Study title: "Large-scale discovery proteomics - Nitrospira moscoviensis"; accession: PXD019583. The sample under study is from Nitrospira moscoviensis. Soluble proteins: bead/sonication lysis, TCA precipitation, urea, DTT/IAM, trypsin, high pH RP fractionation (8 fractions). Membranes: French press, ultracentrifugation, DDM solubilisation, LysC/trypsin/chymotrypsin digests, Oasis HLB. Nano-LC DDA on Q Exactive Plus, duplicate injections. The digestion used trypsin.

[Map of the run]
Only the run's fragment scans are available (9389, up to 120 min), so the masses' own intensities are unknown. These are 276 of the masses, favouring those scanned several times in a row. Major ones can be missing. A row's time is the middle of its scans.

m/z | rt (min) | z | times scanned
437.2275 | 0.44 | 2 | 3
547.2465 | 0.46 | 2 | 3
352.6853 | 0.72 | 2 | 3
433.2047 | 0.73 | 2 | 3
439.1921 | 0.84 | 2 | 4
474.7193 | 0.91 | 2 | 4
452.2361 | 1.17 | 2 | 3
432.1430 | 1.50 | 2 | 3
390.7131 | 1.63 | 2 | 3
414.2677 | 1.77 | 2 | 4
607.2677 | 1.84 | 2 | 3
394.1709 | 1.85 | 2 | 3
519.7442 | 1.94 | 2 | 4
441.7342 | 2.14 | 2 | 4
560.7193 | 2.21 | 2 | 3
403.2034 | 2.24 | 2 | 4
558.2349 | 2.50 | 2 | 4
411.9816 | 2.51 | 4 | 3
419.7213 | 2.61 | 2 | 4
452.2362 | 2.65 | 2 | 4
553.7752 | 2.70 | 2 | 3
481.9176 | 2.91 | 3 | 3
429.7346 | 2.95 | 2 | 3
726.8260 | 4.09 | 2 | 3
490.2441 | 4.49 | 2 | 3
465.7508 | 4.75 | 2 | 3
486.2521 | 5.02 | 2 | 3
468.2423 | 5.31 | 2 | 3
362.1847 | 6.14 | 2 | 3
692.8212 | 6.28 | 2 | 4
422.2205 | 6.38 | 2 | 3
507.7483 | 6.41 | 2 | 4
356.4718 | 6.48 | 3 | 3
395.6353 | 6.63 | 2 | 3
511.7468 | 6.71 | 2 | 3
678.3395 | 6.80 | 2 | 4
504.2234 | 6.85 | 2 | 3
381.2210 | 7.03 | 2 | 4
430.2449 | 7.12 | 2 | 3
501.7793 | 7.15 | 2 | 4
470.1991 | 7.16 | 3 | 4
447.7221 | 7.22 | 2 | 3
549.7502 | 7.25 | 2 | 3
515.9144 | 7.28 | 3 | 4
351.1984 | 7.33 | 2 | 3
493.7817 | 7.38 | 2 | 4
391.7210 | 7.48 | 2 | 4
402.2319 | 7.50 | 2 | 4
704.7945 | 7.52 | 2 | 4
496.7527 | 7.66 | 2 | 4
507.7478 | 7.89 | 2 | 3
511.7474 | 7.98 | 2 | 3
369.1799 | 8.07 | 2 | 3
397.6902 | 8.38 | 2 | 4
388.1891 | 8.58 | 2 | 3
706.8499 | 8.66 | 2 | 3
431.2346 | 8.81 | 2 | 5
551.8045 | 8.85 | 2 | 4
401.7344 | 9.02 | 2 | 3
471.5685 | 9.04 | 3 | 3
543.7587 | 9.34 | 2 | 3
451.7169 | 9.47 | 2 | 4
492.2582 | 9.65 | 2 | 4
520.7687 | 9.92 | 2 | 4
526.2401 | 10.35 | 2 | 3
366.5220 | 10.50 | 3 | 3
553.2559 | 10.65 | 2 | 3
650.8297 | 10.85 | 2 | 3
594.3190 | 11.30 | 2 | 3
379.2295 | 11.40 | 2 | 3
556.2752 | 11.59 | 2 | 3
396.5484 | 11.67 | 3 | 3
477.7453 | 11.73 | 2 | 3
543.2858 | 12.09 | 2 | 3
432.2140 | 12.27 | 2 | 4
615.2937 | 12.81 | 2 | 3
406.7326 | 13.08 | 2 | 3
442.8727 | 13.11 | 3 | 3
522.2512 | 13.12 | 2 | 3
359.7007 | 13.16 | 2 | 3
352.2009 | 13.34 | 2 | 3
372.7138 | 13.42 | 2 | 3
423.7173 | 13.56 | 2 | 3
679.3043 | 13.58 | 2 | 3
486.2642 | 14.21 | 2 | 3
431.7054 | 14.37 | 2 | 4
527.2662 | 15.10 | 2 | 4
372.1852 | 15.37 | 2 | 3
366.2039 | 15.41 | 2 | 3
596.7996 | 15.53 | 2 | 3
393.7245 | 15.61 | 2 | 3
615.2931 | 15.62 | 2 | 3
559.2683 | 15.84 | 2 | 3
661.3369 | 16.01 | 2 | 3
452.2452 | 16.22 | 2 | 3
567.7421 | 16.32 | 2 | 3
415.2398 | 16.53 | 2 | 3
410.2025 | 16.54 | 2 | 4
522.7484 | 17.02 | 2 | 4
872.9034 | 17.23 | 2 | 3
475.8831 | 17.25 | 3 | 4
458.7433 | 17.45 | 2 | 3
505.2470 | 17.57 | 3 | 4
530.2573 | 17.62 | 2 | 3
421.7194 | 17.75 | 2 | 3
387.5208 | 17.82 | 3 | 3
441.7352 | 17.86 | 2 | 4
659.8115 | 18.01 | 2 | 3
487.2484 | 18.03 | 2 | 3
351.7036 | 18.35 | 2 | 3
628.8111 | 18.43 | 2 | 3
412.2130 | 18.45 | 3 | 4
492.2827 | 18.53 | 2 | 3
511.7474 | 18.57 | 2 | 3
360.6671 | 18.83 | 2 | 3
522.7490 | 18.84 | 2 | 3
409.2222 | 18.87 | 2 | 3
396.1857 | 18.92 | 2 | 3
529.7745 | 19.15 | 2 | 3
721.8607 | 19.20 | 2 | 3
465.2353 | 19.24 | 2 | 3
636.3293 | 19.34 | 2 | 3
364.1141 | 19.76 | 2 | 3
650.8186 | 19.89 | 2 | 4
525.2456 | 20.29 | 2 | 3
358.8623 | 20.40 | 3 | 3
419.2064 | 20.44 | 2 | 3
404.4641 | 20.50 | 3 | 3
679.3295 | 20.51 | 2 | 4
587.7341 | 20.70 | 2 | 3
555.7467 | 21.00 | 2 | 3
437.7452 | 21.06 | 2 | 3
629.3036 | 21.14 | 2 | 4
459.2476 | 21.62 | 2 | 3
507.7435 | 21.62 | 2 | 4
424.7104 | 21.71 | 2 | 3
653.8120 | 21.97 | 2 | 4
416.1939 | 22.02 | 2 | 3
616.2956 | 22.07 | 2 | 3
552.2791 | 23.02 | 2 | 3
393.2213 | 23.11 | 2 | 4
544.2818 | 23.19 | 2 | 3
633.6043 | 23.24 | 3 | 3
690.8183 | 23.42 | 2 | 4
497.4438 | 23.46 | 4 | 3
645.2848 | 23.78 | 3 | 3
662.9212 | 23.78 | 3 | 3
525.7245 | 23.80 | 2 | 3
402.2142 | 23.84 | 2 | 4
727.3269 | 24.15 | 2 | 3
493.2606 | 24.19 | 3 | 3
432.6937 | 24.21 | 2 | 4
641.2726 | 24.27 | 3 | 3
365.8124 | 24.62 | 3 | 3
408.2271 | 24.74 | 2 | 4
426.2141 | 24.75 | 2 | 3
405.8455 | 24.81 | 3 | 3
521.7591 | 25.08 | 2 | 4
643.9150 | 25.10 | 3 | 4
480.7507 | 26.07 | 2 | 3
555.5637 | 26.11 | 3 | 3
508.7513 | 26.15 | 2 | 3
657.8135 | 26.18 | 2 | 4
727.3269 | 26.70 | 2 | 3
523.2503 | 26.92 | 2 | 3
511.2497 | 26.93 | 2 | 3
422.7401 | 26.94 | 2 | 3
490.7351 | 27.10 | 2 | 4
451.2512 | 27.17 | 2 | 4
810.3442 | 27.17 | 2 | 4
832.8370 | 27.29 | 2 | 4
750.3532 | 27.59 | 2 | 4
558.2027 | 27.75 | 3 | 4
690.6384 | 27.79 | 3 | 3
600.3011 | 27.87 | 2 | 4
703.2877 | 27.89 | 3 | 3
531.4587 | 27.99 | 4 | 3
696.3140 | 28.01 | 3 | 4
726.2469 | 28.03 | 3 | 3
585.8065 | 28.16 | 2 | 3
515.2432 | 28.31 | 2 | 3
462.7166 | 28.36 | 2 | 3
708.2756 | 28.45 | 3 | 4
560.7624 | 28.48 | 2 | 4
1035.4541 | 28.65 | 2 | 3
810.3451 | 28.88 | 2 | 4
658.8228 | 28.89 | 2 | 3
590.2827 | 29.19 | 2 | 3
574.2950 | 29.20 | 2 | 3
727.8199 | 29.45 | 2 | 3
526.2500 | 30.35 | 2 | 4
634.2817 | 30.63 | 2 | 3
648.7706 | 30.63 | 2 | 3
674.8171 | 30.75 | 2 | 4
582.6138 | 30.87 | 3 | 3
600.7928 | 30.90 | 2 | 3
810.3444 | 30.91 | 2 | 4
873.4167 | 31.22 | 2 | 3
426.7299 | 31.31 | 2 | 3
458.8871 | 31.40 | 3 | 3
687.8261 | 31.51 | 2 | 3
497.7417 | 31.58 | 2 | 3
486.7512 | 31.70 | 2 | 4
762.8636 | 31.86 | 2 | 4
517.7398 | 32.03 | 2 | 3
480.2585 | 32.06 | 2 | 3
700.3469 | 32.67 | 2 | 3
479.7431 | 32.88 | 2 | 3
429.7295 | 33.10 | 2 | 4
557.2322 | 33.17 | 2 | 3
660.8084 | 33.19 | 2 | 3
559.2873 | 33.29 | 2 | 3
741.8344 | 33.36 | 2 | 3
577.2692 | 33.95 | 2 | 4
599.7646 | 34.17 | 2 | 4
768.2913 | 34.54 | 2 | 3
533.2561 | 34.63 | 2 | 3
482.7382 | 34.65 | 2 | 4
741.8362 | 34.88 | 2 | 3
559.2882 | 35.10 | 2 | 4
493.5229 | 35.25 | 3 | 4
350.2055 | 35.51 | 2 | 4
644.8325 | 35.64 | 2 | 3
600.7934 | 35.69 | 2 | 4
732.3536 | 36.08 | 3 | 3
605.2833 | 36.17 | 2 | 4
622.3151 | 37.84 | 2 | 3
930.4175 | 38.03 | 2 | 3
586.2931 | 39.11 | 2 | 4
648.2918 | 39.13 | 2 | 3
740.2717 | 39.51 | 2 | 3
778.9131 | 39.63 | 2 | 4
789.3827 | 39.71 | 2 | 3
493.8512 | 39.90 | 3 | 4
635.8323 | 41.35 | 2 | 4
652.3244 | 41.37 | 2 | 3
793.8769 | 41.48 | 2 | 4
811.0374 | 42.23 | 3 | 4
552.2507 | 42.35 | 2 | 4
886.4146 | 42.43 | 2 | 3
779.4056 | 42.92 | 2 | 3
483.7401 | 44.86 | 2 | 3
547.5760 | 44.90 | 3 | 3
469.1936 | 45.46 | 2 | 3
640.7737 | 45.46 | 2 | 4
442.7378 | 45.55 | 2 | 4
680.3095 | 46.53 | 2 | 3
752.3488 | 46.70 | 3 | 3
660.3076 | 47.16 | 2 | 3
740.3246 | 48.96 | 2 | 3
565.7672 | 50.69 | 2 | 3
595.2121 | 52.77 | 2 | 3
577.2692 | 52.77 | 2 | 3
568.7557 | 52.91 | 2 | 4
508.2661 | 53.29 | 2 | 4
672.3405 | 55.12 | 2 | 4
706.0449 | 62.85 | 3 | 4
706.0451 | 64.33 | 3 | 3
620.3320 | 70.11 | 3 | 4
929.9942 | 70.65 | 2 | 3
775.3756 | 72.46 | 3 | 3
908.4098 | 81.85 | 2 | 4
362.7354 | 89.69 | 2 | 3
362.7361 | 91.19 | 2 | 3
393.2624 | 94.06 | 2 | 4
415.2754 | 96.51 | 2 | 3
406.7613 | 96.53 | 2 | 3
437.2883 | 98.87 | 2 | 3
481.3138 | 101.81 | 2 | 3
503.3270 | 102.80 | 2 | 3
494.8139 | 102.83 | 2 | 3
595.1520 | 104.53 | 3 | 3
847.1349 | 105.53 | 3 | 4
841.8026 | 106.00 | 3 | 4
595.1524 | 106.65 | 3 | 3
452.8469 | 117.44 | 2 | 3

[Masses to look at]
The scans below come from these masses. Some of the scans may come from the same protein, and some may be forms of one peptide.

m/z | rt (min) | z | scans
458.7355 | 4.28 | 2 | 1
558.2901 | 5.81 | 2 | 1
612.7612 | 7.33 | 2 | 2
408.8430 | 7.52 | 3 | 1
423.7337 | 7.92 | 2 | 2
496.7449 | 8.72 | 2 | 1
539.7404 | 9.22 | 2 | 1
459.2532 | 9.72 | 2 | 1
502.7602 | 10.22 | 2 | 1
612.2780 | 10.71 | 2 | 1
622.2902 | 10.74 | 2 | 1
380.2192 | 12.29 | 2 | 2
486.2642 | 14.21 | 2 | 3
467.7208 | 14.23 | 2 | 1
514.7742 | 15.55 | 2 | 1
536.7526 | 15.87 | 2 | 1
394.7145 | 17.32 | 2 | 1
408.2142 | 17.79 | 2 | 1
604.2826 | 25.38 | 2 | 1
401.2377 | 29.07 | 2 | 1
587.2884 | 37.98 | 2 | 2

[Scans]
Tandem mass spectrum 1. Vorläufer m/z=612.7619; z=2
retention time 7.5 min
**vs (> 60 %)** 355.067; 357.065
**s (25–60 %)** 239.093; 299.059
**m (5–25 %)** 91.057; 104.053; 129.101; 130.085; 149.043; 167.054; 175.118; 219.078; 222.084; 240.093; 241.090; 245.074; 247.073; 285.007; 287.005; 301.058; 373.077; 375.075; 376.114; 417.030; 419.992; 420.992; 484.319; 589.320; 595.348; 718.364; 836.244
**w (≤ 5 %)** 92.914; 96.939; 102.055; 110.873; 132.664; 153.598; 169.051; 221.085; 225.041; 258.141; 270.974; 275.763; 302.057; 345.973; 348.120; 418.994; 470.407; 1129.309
Best hit: MDEMEEGKQK - strong
From: Uncharacterized protein (NITMOv2_1318, A0A0K2G9U9)
Marked peaks: 589.320 -> y5, 718.364 -> y6, 247.073 -> b2, 376.114 -> b3, 129.101 -> y1-H2O, 130.085 -> y1-NH3, 258.141 -> y2-NH3, 219.078 -> a2, 348.120 -> a3, 102.055 -> E immonium, 104.053 -> M immonium

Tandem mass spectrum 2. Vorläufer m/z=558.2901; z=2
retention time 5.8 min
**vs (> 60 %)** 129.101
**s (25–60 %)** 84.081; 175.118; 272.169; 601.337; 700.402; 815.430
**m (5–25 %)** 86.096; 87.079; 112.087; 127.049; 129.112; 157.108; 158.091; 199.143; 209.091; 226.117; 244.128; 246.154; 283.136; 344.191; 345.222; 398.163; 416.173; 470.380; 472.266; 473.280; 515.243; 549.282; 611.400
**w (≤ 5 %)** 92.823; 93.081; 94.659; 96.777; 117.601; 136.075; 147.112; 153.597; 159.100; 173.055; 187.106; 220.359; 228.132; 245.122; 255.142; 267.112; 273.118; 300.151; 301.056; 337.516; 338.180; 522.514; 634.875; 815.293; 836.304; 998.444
Best hit: GDKDVQQVAR - very strong
From: Tryptophan synthase beta chain (trpB, A0A0K2GDL4)
Marked peaks: 175.118 -> y1, 246.154 -> y2, 345.222 -> y3, 473.280 -> y4, 601.337 -> y5, 700.402 -> y6, 815.430 -> y7, 472.266 -> y8^2+, 173.055 -> b2, 416.173 -> b4, 515.243 -> b5, 157.108 -> y1-H2O, 158.091 -> y1-NH3, 283.136 -> b3-H2O, 398.163 -> b4-H2O, 549.282 -> precursor-H2O^2+, 228.132 -> internal VQ, 244.128 -> internal DK, 84.081 -> K-NH3 immonium, 112.087 -> R-NH3 immonium, 129.112 -> R immonium

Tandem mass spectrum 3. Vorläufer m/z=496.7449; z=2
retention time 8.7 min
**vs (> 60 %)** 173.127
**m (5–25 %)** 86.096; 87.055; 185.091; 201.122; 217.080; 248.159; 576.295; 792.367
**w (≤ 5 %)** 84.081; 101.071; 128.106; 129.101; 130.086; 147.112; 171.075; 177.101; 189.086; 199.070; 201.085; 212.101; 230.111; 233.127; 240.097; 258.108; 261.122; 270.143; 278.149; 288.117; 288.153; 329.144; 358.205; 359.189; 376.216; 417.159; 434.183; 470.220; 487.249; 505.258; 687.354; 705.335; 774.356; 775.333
Best hit: SLSEAEQTK - very strong
From: Lipoprotein (NITMOv2_1899, A0A0K2GBS1)
Marked peaks: 147.112 -> y1, 248.159 -> y2, 376.216 -> y3, 505.258 -> y4, 576.295 -> y5, 705.335 -> y6, 792.367 -> y7, 201.122 -> b2, 288.153 -> b3, 129.101 -> y1-H2O, 130.086 -> y1-NH3, 358.205 -> y3-H2O, 359.189 -> y3-NH3, 487.249 -> y4-H2O, 774.356 -> y7-H2O, 775.333 -> y7-NH3, 270.143 -> b3-H2O, 470.220 -> b5-H2O, 173.127 -> a2, 189.086 -> internal SE-CO, 199.070 -> internal SE-H2O, 201.085 -> internal EA, 212.101 -> internal QT-H2O, 217.080 -> internal SE, 230.111 -> internal QT, 240.097 -> internal EQ-H2O, 258.108 -> internal EQ, 288.117 -> internal SEA, 329.144 -> internal AEQ, 417.159 -> internal SEAE, 84.081 -> K-NH3 immonium, 86.096 -> L/I immonium, 101.071 -> Q immonium

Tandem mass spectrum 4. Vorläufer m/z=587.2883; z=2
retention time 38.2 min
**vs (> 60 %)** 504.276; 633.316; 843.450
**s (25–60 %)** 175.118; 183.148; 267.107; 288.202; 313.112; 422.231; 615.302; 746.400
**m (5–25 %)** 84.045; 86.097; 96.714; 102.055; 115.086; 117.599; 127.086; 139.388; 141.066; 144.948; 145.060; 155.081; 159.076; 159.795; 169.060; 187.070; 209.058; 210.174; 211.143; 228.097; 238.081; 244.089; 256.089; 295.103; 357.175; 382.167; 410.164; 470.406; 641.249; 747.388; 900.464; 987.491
Best hit: EGSGPLESELR - very strong
From: Uncharacterized protein (NITMOv2_4135, A0A0K2GIS9)
Marked peaks: 175.118 -> y1, 288.202 -> y2, 504.276 -> y4, 633.316 -> y5, 746.400 -> y6, 843.450 -> y7, 422.231 -> y7^2+, 900.464 -> y8, 187.070 -> b2, 615.302 -> y5-H2O, 169.060 -> b2-H2O, 256.089 -> b3-H2O, 313.112 -> b4-H2O, 410.164 -> b5-H2O, 102.055 -> a1, 159.076 -> a2, 127.086 -> internal GP-CO, 145.060 -> internal GS, 155.081 -> internal GP, 183.148 -> internal PL-CO, 211.143 -> internal PL, 84.045 -> E-H2O immonium, 86.097 -> L/I immonium

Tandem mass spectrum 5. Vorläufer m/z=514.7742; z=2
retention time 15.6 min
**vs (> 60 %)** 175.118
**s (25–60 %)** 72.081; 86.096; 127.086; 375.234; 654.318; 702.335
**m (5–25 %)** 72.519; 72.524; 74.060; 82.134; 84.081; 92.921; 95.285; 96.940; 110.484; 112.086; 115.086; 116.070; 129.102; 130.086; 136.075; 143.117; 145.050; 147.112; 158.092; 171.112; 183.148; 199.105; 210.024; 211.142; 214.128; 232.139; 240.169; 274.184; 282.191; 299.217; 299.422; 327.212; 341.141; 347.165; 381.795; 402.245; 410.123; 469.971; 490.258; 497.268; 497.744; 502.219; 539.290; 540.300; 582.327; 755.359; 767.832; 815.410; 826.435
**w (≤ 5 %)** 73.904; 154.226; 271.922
Best hit: (cam)-RLPDDTVR - strong
From: DNA-directed RNA polymerase subunit beta (rpoB, A0A0K2GAJ6)
Marked peaks: 175.118 -> y1, 274.184 -> y2, 375.234 -> y3, 490.258 -> y4, 702.335 -> y6, 815.410 -> y7, 214.128 -> b1, 327.212 -> b2, 539.290 -> b4, 654.318 -> b5, 755.359 -> b6, 158.092 -> y1-NH3, 299.217 -> a2, 183.148 -> internal LP-CO, 211.142 -> internal LP, 72.081 -> V immonium, 74.060 -> T immonium, 86.096 -> L/I immonium, 112.086 -> R-NH3 immonium

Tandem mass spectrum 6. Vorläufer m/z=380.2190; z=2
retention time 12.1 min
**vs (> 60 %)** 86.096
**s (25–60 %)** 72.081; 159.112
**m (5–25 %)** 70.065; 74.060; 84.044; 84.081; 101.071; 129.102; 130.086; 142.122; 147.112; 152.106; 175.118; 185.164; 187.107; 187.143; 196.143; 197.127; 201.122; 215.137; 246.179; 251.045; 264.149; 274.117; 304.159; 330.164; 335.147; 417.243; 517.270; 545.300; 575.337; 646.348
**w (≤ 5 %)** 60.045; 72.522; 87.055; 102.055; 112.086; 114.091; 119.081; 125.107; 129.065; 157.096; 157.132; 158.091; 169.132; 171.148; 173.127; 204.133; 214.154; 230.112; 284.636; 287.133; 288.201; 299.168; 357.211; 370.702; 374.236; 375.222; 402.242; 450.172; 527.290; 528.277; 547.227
Best hit: ITAAVQ(deam)R - very strong
From: HD-GYP domain-containing protein (NITMOv2_1853, A0A0K2GBE7)
Marked peaks: 175.118 -> y1, 304.159 -> y2, 545.300 -> y5, 646.348 -> y6, 215.137 -> b2, 357.211 -> b4, 158.091 -> y1-NH3, 287.133 -> y2-NH3, 528.277 -> y5-NH3, 197.127 -> b2-H2O, 187.143 -> a2, 72.081 -> V immonium, 74.060 -> T immonium, 86.096 -> L/I immonium, 112.086 -> R-NH3 immonium

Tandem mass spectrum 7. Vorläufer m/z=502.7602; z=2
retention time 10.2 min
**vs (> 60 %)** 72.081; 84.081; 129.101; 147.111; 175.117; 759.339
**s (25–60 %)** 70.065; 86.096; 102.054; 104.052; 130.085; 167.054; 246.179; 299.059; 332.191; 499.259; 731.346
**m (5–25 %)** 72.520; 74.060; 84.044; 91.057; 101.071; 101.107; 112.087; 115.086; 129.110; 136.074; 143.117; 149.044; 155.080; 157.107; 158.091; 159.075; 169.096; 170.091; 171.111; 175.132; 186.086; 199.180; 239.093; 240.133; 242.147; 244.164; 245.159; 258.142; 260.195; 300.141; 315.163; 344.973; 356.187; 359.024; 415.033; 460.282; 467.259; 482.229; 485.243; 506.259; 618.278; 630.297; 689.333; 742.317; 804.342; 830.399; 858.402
Best hit: RVQDMEVK - strong
From: Uncharacterized protein (NITMOv2_4135, A0A0K2GIS9)
Marked peaks: 147.111 -> y1, 246.179 -> y2, 506.259 -> y4, 499.259 -> b4, 630.297 -> b5, 759.339 -> b6, 858.402 -> b7, 129.101 -> y1-H2O, 130.085 -> y1-NH3, 830.399 -> y7-H2O, 482.229 -> b4-NH3, 742.317 -> b6-NH3, 129.110 -> a1, 731.346 -> a6, 72.081 -> V immonium, 84.044 -> E-H2O immonium, 84.081 -> K-NH3 immonium, 101.071 -> Q immonium, 101.107 -> K immonium, 102.054 -> E immonium, 104.052 -> M immonium, 112.087 -> R-NH3 immonium

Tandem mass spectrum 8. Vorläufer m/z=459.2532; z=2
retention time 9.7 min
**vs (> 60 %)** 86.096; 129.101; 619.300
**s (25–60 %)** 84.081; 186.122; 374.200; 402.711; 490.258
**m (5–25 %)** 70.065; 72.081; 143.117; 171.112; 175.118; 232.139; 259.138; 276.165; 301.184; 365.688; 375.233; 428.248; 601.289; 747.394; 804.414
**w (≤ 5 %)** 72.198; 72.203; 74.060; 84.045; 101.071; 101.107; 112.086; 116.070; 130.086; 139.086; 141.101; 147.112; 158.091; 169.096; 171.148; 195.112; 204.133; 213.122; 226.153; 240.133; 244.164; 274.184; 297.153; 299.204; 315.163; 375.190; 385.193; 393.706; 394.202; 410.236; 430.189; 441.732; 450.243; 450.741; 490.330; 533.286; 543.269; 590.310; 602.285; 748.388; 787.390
Best hit: LGKEDVTR - very strong
From: DNA-directed RNA polymerase subunit beta (rpoB, A0A0K2GAJ6)
Marked peaks: 175.118 -> y1, 276.165 -> y2, 375.233 -> y3, 490.258 -> y4, 619.300 -> y5, 747.394 -> y6, 374.200 -> y6^2+, 804.414 -> y7, 402.711 -> y7^2+, 171.112 -> b2, 299.204 -> b3, 428.248 -> b4, 543.269 -> b5, 158.091 -> y1-NH3, 259.138 -> y2-NH3, 601.289 -> y5-H2O, 365.688 -> y6-NH3^2+, 787.390 -> y7-NH3, 393.706 -> y7-H2O^2+, 394.202 -> y7-NH3^2+, 410.236 -> b4-H2O, 143.117 -> a2, 450.243 -> precursor-H2O^2+, 450.741 -> precursor-NH3^2+, 186.122 -> internal GK, 297.153 -> internal GKE-H2O, 315.163 -> internal GKE, 430.189 -> internal GKED, 72.081 -> V immonium, 74.060 -> T immonium, 84.045 -> E-H2O immonium, 84.081 -> K-NH3 immonium, 86.096 -> L/I immonium, 101.107 -> K immonium, 112.086 -> R-NH3 immonium

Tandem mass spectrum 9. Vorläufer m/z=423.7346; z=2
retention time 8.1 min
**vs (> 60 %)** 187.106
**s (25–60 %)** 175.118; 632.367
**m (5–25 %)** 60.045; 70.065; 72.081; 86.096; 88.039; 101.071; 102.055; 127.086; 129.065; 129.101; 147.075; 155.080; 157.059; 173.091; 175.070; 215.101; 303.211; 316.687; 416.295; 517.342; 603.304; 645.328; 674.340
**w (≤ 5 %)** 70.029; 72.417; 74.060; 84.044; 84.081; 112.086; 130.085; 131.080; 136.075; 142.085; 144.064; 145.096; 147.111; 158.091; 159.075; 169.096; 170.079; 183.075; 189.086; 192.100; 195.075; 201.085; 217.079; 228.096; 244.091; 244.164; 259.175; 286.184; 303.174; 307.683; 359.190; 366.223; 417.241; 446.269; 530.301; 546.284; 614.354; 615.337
Best hit: DVDTLKR - very strong
From: Uncharacterized protein (NITMOv2_4428, A0A0K2GIL4)
Marked peaks: 175.118 -> y1, 303.211 -> y2, 416.295 -> y3, 517.342 -> y4, 259.175 -> y4^2+, 632.367 -> y5, 316.687 -> y5^2+, 366.223 -> y6^2+, 215.101 -> b2, 158.091 -> y1-NH3, 286.184 -> y2-NH3, 614.354 -> y5-H2O, 615.337 -> y5-NH3, 307.683 -> y5-H2O^2+, 88.039 -> a1, 187.106 -> a2, 189.086 -> internal DT-CO, 217.079 -> internal DT, 72.081 -> V immonium, 74.060 -> T immonium, 84.081 -> K-NH3 immonium, 86.096 -> L/I immonium, 112.086 -> R-NH3 immonium
Probable co-eluting peptide: SSAGELER, 2+, precursor 424.71. Ions: 175.070 -> b2, 417.241 -> y3, 546.284 -> y4, 603.304 -> y5, 674.340 -> y6

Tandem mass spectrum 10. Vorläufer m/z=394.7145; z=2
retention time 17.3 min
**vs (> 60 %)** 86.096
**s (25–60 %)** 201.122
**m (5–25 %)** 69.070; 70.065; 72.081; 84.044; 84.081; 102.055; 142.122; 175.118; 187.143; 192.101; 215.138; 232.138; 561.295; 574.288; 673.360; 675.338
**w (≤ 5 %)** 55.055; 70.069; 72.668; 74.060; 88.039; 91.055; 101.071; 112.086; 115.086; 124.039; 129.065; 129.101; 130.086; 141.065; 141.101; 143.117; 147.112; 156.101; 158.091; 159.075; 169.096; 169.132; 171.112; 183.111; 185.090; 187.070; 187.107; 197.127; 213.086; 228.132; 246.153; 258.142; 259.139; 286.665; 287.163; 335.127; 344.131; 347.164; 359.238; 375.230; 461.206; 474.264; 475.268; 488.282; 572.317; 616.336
Best hit: ITLNDGR - very strong
From: Threonine--tRNA ligase (thrS, A0A0K2G831)
Marked peaks: 175.118 -> y1, 232.138 -> y2, 347.164 -> y3, 461.206 -> y4, 574.288 -> y5, 675.338 -> y6, 215.138 -> b2, 158.091 -> y1-NH3, 197.127 -> b2-H2O, 187.143 -> a2, 228.132 -> internal LN, 74.060 -> T immonium, 86.096 -> L/I immonium, 88.039 -> D immonium, 112.086 -> R-NH3 immonium

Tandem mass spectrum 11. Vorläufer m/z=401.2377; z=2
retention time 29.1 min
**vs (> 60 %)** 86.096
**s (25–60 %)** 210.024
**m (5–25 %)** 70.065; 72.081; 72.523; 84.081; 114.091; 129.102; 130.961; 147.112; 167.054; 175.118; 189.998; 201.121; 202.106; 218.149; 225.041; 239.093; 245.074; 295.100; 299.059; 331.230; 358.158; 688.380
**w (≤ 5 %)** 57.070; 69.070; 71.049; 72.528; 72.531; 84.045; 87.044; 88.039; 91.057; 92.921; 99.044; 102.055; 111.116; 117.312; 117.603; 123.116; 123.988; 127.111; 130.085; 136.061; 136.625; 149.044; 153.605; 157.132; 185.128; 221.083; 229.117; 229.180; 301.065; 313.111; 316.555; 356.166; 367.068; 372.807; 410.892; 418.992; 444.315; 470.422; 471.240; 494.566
Best hit: DELLALK - very weak
From: Uncharacterized protein (NITMOv2_4135, A0A0K2GIS9), if the peptide is right
Marked peaks: 147.112 -> y1, 331.230 -> y3, 444.315 -> y4, 245.074 -> b2, 358.158 -> b3, 471.240 -> b4, 129.102 -> y1-H2O, 130.085 -> y1-NH3, 88.039 -> a1, 84.045 -> E-H2O immonium, 84.081 -> K-NH3 immonium, 86.096 -> L/I immonium, 102.055 -> E immonium

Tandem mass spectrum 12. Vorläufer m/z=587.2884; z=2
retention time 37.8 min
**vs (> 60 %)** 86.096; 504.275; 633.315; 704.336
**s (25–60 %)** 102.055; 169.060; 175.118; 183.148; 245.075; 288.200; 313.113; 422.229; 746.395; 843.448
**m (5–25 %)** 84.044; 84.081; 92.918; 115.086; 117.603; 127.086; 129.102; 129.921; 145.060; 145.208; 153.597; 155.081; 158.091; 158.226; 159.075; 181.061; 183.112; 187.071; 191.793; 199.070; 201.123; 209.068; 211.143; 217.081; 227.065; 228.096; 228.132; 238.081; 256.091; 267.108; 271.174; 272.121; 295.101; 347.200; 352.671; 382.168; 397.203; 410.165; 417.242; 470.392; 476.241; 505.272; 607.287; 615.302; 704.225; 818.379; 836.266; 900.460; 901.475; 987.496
Same precursor as scan 4 and at about the same time. The peaks in common include that scan's y1, y2, y4, y5, y6, y7, y7^2+ and y8.
Best hit: EGSGPLESELR - very strong
From: Uncharacterized protein (NITMOv2_4135, A0A0K2GIS9)
Marked peaks: 175.118 -> y1, 288.200 -> y2, 417.242 -> y3, 504.275 -> y4, 633.315 -> y5, 746.395 -> y6, 843.448 -> y7, 422.229 -> y7^2+, 900.460 -> y8, 987.496 -> y9, 187.071 -> b2, 158.091 -> y1-NH3, 271.174 -> y2-NH3, 615.302 -> y5-H2O, 169.060 -> b2-H2O, 256.091 -> b3-H2O, 313.113 -> b4-H2O, 410.165 -> b5-H2O, 102.055 -> a1, 159.075 -> a2, 127.086 -> internal GP-CO, 145.060 -> internal GS, 155.081 -> internal GP, 183.148 -> internal PL-CO, 199.070 -> internal ES-H2O, 211.143 -> internal PL, 217.081 -> internal ES, 397.203 -> internal GPLE, 84.044 -> E-H2O immonium, 86.096 -> L/I immonium
Probable co-eluting peptide: EDLNPMETAR, 2+, precursor 588.27. Ions: 245.075 -> b2, 347.200 -> y3, 476.241 -> y4, 704.336 -> y6, 818.379 -> y7

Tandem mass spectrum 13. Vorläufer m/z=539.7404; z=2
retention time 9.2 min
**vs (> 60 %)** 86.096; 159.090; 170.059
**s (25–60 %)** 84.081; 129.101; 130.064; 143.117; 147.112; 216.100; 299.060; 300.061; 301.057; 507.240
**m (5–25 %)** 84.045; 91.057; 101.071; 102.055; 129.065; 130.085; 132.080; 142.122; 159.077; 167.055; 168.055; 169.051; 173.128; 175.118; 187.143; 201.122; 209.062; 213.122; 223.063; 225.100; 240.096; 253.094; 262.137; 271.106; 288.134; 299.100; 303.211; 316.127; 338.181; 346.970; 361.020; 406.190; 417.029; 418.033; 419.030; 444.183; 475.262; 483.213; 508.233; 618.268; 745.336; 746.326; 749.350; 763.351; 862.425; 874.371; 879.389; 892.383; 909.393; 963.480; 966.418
Best hit: WEQQTGSDK - very strong
From: Putative ATP synthase F0, subunit I (NITMOv2_4182, A0A0K2GIW8)
Marked peaks: 147.112 -> y1, 262.137 -> y2, 406.190 -> y4, 507.240 -> y5, 763.351 -> y7, 892.383 -> y8, 316.127 -> b2, 444.183 -> b3, 129.101 -> y1-H2O, 130.085 -> y1-NH3, 618.268 -> y6-NH3, 745.336 -> y7-H2O, 746.326 -> y7-NH3, 288.134 -> a2, 84.045 -> E-H2O immonium, 84.081 -> K-NH3 immonium, 101.071 -> Q immonium, 102.055 -> E immonium, 159.090 -> W immonium

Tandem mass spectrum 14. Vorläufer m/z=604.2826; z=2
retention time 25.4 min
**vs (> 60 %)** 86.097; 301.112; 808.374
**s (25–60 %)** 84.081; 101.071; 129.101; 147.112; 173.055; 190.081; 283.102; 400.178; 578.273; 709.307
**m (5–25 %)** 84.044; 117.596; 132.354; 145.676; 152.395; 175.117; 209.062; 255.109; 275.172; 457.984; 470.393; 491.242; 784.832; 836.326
Best hit: DGQVVMSSEGAK - very strong
From: Lipoprotein (NITMOv2_1899, A0A0K2GBS1)
Marked peaks: 147.112 -> y1, 275.172 -> y3, 491.242 -> y5, 578.273 -> y6, 709.307 -> y7, 808.374 -> y8, 173.055 -> b2, 301.112 -> b3, 400.178 -> b4, 129.101 -> y1-H2O, 283.102 -> b3-H2O, 84.044 -> E-H2O immonium, 84.081 -> K-NH3 immonium, 101.071 -> Q immonium

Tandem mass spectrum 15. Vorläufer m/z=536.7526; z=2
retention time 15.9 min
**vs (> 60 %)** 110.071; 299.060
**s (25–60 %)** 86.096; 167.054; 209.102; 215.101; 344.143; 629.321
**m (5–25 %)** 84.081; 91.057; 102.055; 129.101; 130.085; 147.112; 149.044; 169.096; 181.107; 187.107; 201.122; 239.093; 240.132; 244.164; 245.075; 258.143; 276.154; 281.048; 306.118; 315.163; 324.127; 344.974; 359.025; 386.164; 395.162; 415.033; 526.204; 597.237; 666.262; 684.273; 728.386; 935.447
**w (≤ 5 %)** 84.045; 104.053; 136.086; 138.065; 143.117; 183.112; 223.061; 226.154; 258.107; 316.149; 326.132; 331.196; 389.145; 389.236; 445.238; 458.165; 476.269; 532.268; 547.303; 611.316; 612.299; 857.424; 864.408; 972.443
Best hit: HADAMASIEK - very strong
From: Sulfatase-modifying factor enzyme-like domain-containing protein (NITMOv2_0132, A0A0K2G7I8)
Marked peaks: 147.112 -> y1, 276.154 -> y2, 389.236 -> y3, 476.269 -> y4, 547.303 -> y5, 864.408 -> y8, 935.447 -> y9, 209.102 -> b2, 324.127 -> b3, 395.162 -> b4, 526.204 -> b5, 597.237 -> b6, 684.273 -> b7, 129.101 -> y1-H2O, 130.085 -> y1-NH3, 258.143 -> y2-H2O, 306.118 -> b3-H2O, 666.262 -> b7-H2O, 181.107 -> a2, 258.107 -> internal ADA, 389.145 -> internal ADAM, 84.045 -> E-H2O immonium, 84.081 -> K-NH3 immonium, 86.096 -> L/I immonium, 102.055 -> E immonium, 104.053 -> M immonium, 110.071 -> H immonium
Probable co-eluting peptide: VDEVPSNSPK, 2+, precursor 536.27. Ions: 215.101 -> b2, 244.164 -> y2, 331.196 -> y3, 344.143 -> b3, 445.238 -> y4, 532.268 -> y5, 629.321 -> y6, 728.386 -> y7, 857.424 -> y8

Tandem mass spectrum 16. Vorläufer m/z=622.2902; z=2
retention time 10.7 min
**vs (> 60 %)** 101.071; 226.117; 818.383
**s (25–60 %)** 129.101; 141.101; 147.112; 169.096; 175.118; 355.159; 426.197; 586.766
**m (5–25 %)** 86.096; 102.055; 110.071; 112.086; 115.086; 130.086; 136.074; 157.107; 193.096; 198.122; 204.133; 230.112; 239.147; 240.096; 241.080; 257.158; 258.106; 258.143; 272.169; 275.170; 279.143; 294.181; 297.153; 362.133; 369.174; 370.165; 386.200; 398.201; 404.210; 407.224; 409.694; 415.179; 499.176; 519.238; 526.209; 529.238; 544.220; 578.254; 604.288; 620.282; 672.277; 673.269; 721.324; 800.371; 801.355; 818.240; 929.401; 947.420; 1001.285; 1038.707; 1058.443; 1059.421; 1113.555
Best hit: APQEPTTDEQK - very strong
From: Peptidyl-prolyl cis-trans isomerase (fkpA, A0A0K2GB55)
Marked peaks: 147.112 -> y1, 275.170 -> y2, 404.210 -> y3, 519.238 -> y4, 620.282 -> y5, 721.324 -> y6, 818.383 -> y7, 409.694 -> y7^2+, 947.420 -> y8, 586.766 -> y10^2+, 169.096 -> b2, 297.153 -> b3, 426.197 -> b4, 129.101 -> y1-H2O, 130.086 -> y1-NH3, 257.158 -> y2-H2O, 258.143 -> y2-NH3, 386.200 -> y3-H2O, 800.371 -> y7-H2O, 801.355 -> y7-NH3, 929.401 -> y8-H2O, 1058.443 -> y9-NH3, 529.238 -> y9-H2O^2+, 578.254 -> y10-NH3^2+, 279.143 -> b3-H2O, 141.101 -> a2, 398.201 -> a4, 198.122 -> internal PQ-CO, 226.117 -> internal PQ, 230.112 -> internal QE-CO, 240.096 -> internal QE-H2O, 258.106 -> internal QE, 355.159 -> internal PQE, 415.179 -> internal PTTD, 544.220 -> internal PTTDE, 672.277 -> internal PTTDEQ, 101.071 -> Q immonium, 102.055 -> E immonium

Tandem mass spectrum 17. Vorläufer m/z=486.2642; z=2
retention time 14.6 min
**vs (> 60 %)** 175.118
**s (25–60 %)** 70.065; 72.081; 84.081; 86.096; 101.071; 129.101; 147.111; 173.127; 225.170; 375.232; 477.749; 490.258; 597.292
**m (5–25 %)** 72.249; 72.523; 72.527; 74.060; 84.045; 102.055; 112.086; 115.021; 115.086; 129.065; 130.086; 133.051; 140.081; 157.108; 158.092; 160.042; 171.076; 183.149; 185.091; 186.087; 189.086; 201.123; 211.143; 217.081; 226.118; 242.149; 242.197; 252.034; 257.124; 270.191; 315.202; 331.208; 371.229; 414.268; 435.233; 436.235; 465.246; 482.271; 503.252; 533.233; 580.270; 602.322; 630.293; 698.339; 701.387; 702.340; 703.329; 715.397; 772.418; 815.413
Against scan 5, the neutral mass is about 57.02 Da lighter. Recurring here: scan 5's y1, y3, y4, y6 and y7. Shifted by that mass: scan 5's b2 to 270.191, b4 to 482.271, b5 to 597.292, b6 to 698.339.
Best hit: RLPDDTVR - very strong
From: DNA-directed RNA polymerase subunit beta (rpoB, A0A0K2GAJ6)
Marked peaks: 175.118 -> y1, 375.232 -> y3, 490.258 -> y4, 702.340 -> y6, 815.413 -> y7, 270.191 -> b2, 482.271 -> b4, 597.292 -> b5, 698.339 -> b6, 157.108 -> y1-H2O, 158.092 -> y1-NH3, 465.246 -> b4-NH3, 580.270 -> b5-NH3, 242.197 -> a2, 477.749 -> precursor-NH3^2+, 173.127 -> internal TV-CO, 183.149 -> internal LP-CO, 189.086 -> internal DT-CO, 201.123 -> internal TV, 211.143 -> internal LP, 217.081 -> internal DT, 70.065 -> P immonium, 72.081 -> V immonium, 74.060 -> T immonium, 86.096 -> L/I immonium, 112.086 -> R-NH3 immonium

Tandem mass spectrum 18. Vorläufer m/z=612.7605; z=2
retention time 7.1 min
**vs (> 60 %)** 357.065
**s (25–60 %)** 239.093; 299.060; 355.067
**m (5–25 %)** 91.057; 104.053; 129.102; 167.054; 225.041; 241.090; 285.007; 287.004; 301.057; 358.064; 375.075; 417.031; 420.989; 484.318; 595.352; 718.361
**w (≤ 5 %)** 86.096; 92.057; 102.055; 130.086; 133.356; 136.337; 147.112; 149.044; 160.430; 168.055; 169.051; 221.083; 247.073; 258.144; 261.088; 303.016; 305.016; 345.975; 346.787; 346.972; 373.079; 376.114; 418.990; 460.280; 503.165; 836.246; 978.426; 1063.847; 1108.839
The same precursor as scan 1 and at about the same time. Shared peaks include scan 1's b2, b3 and y6.
Best hit: MDEMEEGKQK - strong
From: Uncharacterized protein (NITMOv2_1318, A0A0K2G9U9)
Marked peaks: 147.112 -> y1, 460.280 -> y4, 718.361 -> y6, 247.073 -> b2, 376.114 -> b3, 129.102 -> y1-H2O, 130.086 -> y1-NH3, 258.144 -> y2-NH3, 102.055 -> E immonium, 104.053 -> M immonium

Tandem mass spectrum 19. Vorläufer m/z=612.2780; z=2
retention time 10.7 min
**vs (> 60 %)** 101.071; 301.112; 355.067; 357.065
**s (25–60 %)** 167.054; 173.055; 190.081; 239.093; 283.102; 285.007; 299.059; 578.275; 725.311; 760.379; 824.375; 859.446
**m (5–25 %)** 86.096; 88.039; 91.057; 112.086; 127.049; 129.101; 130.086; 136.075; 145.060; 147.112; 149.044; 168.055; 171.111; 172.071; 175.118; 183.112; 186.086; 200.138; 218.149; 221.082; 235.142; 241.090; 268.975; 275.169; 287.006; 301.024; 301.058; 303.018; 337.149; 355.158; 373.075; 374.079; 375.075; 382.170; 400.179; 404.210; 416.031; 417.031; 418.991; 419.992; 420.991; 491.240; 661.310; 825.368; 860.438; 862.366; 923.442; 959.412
Relative to scan 14, this peptide measures about 15.99 Da heavier. Shared peaks include that scan's b2, b3, b4, y1, y3, y5 and y6. Moved by the same mass: scan 14's y7 to 725.311, y8 to 824.375.
Best hit: DGQVVM(ox)SSEGAK - very strong
From: Lipoprotein (NITMOv2_1899, A0A0K2GBS1)
Marked peaks: 147.112 -> y1, 218.149 -> y2, 275.169 -> y3, 404.210 -> y4, 491.240 -> y5, 578.275 -> y6, 725.311 -> y7, 824.375 -> y8, 923.442 -> y9, 173.055 -> b2, 301.112 -> b3, 400.179 -> b4, 129.101 -> y1-H2O, 130.086 -> y1-NH3, 200.138 -> y2-H2O, 661.310 -> y7-CH4SO, 760.379 -> y8-CH4SO, 859.446 -> y9-CH4SO, 283.102 -> b3-H2O, 382.170 -> b4-H2O, 88.039 -> a1, 145.060 -> a2, 101.071 -> Q immonium

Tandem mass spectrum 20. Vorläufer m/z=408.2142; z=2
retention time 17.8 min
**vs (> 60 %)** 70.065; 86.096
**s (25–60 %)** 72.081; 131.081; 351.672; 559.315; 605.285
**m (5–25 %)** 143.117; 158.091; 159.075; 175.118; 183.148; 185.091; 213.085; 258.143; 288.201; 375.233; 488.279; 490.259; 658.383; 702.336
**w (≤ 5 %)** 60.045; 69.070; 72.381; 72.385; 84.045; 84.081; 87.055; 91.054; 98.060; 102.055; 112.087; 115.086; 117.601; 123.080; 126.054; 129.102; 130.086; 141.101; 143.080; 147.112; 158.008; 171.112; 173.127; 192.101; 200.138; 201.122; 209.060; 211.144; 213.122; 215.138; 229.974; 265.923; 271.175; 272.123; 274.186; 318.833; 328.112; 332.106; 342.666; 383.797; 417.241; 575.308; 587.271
Compared with scan 17, the neutral mass is about 156.10 Da lighter. The peaks in common include scan 17's y1, y3, y4 and y6.
Best hit: LPDDTVR - very strong
From: DNA-directed RNA polymerase subunit beta (rpoB, A0A0K2GAJ6)
Marked peaks: 175.118 -> y1, 274.186 -> y2, 375.233 -> y3, 490.259 -> y4, 605.285 -> y5, 702.336 -> y6, 351.672 -> y6^2+, 211.144 -> b2, 158.091 -> y1-NH3, 587.271 -> y5-H2O, 342.666 -> y6-H2O^2+, 183.148 -> a2, 173.127 -> internal TV-CO, 185.091 -> internal PD-CO, 201.122 -> internal TV, 213.085 -> internal PD, 328.112 -> internal PDD, 332.106 -> internal DDT, 70.065 -> P immonium, 72.081 -> V immonium, 86.096 -> L/I immonium, 112.087 -> R-NH3 immonium
Probable co-eluting peptide: SAVAAELR, 2+, precursor 408.73. Ions: 159.075 -> b2, 258.143 -> b3, 288.201 -> y2, 417.241 -> y3, 488.279 -> y4, 559.315 -> y5, 658.383 -> y6

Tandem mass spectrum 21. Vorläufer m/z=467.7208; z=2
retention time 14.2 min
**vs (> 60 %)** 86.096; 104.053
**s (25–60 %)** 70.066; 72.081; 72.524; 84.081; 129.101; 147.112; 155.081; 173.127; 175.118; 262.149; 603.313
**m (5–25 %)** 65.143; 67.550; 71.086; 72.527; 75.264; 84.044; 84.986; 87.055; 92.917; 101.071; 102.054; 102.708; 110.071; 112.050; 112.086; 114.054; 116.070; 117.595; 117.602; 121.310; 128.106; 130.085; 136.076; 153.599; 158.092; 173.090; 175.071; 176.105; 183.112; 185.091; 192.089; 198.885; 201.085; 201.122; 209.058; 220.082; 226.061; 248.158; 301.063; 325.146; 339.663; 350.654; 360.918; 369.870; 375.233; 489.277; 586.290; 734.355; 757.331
Best hit: EAMNNLSR - very strong
From: Magnesium transport protein CorA (corA, A0A0K2GKM9)
Marked peaks: 175.118 -> y1, 262.149 -> y2, 375.233 -> y3, 489.277 -> y4, 603.313 -> y5, 734.355 -> y6, 201.085 -> b2, 158.092 -> y1-NH3, 586.290 -> y5-NH3, 102.054 -> a1, 173.090 -> a2, 84.044 -> E-H2O immonium, 86.096 -> L/I immonium, 87.055 -> N immonium, 104.053 -> M immonium, 112.086 -> R-NH3 immonium

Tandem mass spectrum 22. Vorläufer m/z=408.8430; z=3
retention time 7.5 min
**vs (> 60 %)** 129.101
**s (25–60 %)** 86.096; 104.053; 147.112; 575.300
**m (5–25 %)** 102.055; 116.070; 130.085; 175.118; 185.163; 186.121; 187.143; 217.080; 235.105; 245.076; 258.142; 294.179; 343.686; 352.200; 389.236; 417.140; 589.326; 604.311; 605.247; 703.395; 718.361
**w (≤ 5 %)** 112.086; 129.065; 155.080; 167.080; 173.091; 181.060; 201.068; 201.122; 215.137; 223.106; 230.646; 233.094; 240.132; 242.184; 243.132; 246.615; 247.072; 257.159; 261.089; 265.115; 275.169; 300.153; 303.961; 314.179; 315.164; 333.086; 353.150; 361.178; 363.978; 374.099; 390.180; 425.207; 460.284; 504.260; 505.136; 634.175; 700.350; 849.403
Same neutral mass as scan 18, in a different charge state and at about the same time. Shared peaks include that scan's b2, y1, y4 and y6.
Best hit: MDEMEEGKQK - very strong
From: Uncharacterized protein (NITMOv2_1318, A0A0K2G9U9)
Marked peaks: 147.112 -> y1, 275.169 -> y2, 460.284 -> y4, 230.646 -> y4^2+, 589.326 -> y5, 718.361 -> y6, 849.403 -> y7, 425.207 -> y7^2+, 247.072 -> b2, 129.101 -> y1-H2O, 130.085 -> y1-NH3, 257.159 -> y2-H2O, 258.142 -> y2-NH3, 700.350 -> y6-H2O, 314.179 -> internal GKQ, 315.164 -> internal EGK, 102.055 -> E immonium, 104.053 -> M immonium

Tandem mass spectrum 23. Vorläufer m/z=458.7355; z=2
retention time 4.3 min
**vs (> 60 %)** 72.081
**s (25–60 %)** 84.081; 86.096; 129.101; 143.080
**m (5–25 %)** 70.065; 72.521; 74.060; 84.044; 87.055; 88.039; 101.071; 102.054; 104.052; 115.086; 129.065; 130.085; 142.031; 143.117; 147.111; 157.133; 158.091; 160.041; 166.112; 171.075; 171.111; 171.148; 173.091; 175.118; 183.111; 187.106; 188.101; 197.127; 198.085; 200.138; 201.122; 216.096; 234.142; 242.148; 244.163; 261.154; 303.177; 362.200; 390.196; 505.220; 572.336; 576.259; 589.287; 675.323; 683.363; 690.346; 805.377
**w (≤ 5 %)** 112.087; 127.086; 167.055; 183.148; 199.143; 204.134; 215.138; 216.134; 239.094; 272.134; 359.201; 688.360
Best hit: AAVVADNEK - very strong
From: Peptidyl-prolyl cis-trans isomerase (fkpA, A0A0K2GB55)
Marked peaks: 147.111 -> y1, 390.196 -> y3, 505.220 -> y4, 576.259 -> y5, 675.323 -> y6, 143.080 -> b2, 242.148 -> b3, 129.101 -> y1-H2O, 130.085 -> y1-NH3, 115.086 -> a2, 72.081 -> V immonium, 84.044 -> E-H2O immonium, 84.081 -> K-NH3 immonium, 87.055 -> N immonium, 88.039 -> D immonium, 102.054 -> E immonium

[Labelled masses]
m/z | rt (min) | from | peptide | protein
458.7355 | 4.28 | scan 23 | AAVVADNEK | fkpA
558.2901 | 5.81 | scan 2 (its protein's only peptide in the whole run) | GDKDVQQVAR | trpB (rests on one peptide)
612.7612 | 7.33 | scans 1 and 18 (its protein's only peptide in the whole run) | MDEMEEGKQK | Uncharacterized protein (A0A0K2G9U9) (rests on one peptide)
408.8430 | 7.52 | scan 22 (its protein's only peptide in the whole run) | MDEMEEGKQK | Uncharacterized protein (A0A0K2G9U9) (rests on one peptide)
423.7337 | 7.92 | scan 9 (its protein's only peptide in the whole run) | DVDTLKR | Uncharacterized protein (A0A0K2GIL4) (rests on one peptide)
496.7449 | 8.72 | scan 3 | SLSEAEQTK | Lipoprotein (A0A0K2GBS1)
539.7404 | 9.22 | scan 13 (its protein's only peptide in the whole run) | WEQQTGSDK | Putative ATP synthase F0, subunit I (A0A0K2GIW8) (rests on one peptide)
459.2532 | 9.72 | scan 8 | LGKEDVTR | rpoB
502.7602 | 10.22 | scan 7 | RVQDMEVK | Uncharacterized protein (A0A0K2GIS9)
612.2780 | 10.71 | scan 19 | DGQVVM(ox)SSEGAK | Lipoprotein (A0A0K2GBS1)
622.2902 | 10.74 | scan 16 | APQEPTTDEQK | fkpA
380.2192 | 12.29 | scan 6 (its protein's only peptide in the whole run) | ITAAVQ(deam)R | HD-GYP domain-containing protein (A0A0K2GBE7) (rests on one peptide)
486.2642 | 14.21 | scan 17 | RLPDDTVR | rpoB
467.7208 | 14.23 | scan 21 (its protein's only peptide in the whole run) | EAMNNLSR | corA (rests on one peptide)
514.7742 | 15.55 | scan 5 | (cam)-RLPDDTVR | rpoB
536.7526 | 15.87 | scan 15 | HADAMASIEK | Sulfatase-modifying factor enzyme-like domain-containing protein (A0A0K2G7I8)
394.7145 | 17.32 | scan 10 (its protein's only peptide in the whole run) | ITLNDGR | thrS (rests on one peptide)
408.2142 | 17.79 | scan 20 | LPDDTVR | rpoB
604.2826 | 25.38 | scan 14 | DGQVVMSSEGAK | Lipoprotein (A0A0K2GBS1)
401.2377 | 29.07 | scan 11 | DELLALK (only a guess) | Uncharacterized protein (A0A0K2GIS9), if the peptide is right
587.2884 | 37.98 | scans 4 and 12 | EGSGPLESELR | Uncharacterized protein (A0A0K2GIS9)

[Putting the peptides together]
- Scans 3, 14 and 19: 2 peptides of Lipoprotein (NITMOv2_1899, A0A0K2GBS1). These scans cover residues 38-46 and 136-147 of its 199 residues.
- Scans 4, 7 and 12: 2 peptides of Uncharacterized protein (NITMOv2_4135, A0A0K2GIS9). These scans cover residues 55-62 and 119-129 of its 166 residues. Scan 11 may belong here too.
- Scans 5, 8, 17 and 20: 3 peptides of DNA-directed RNA polymerase subunit beta (rpoB, A0A0K2GAJ6). These scans cover residues 853-860 and 1019-1026 of its 1318 residues.
- Scans 16 and 23: 2 peptides of Peptidyl-prolyl cis-trans isomerase (fkpA, A0A0K2GB55). These scans cover residues 22-32 and 90-98 of its 226 residues.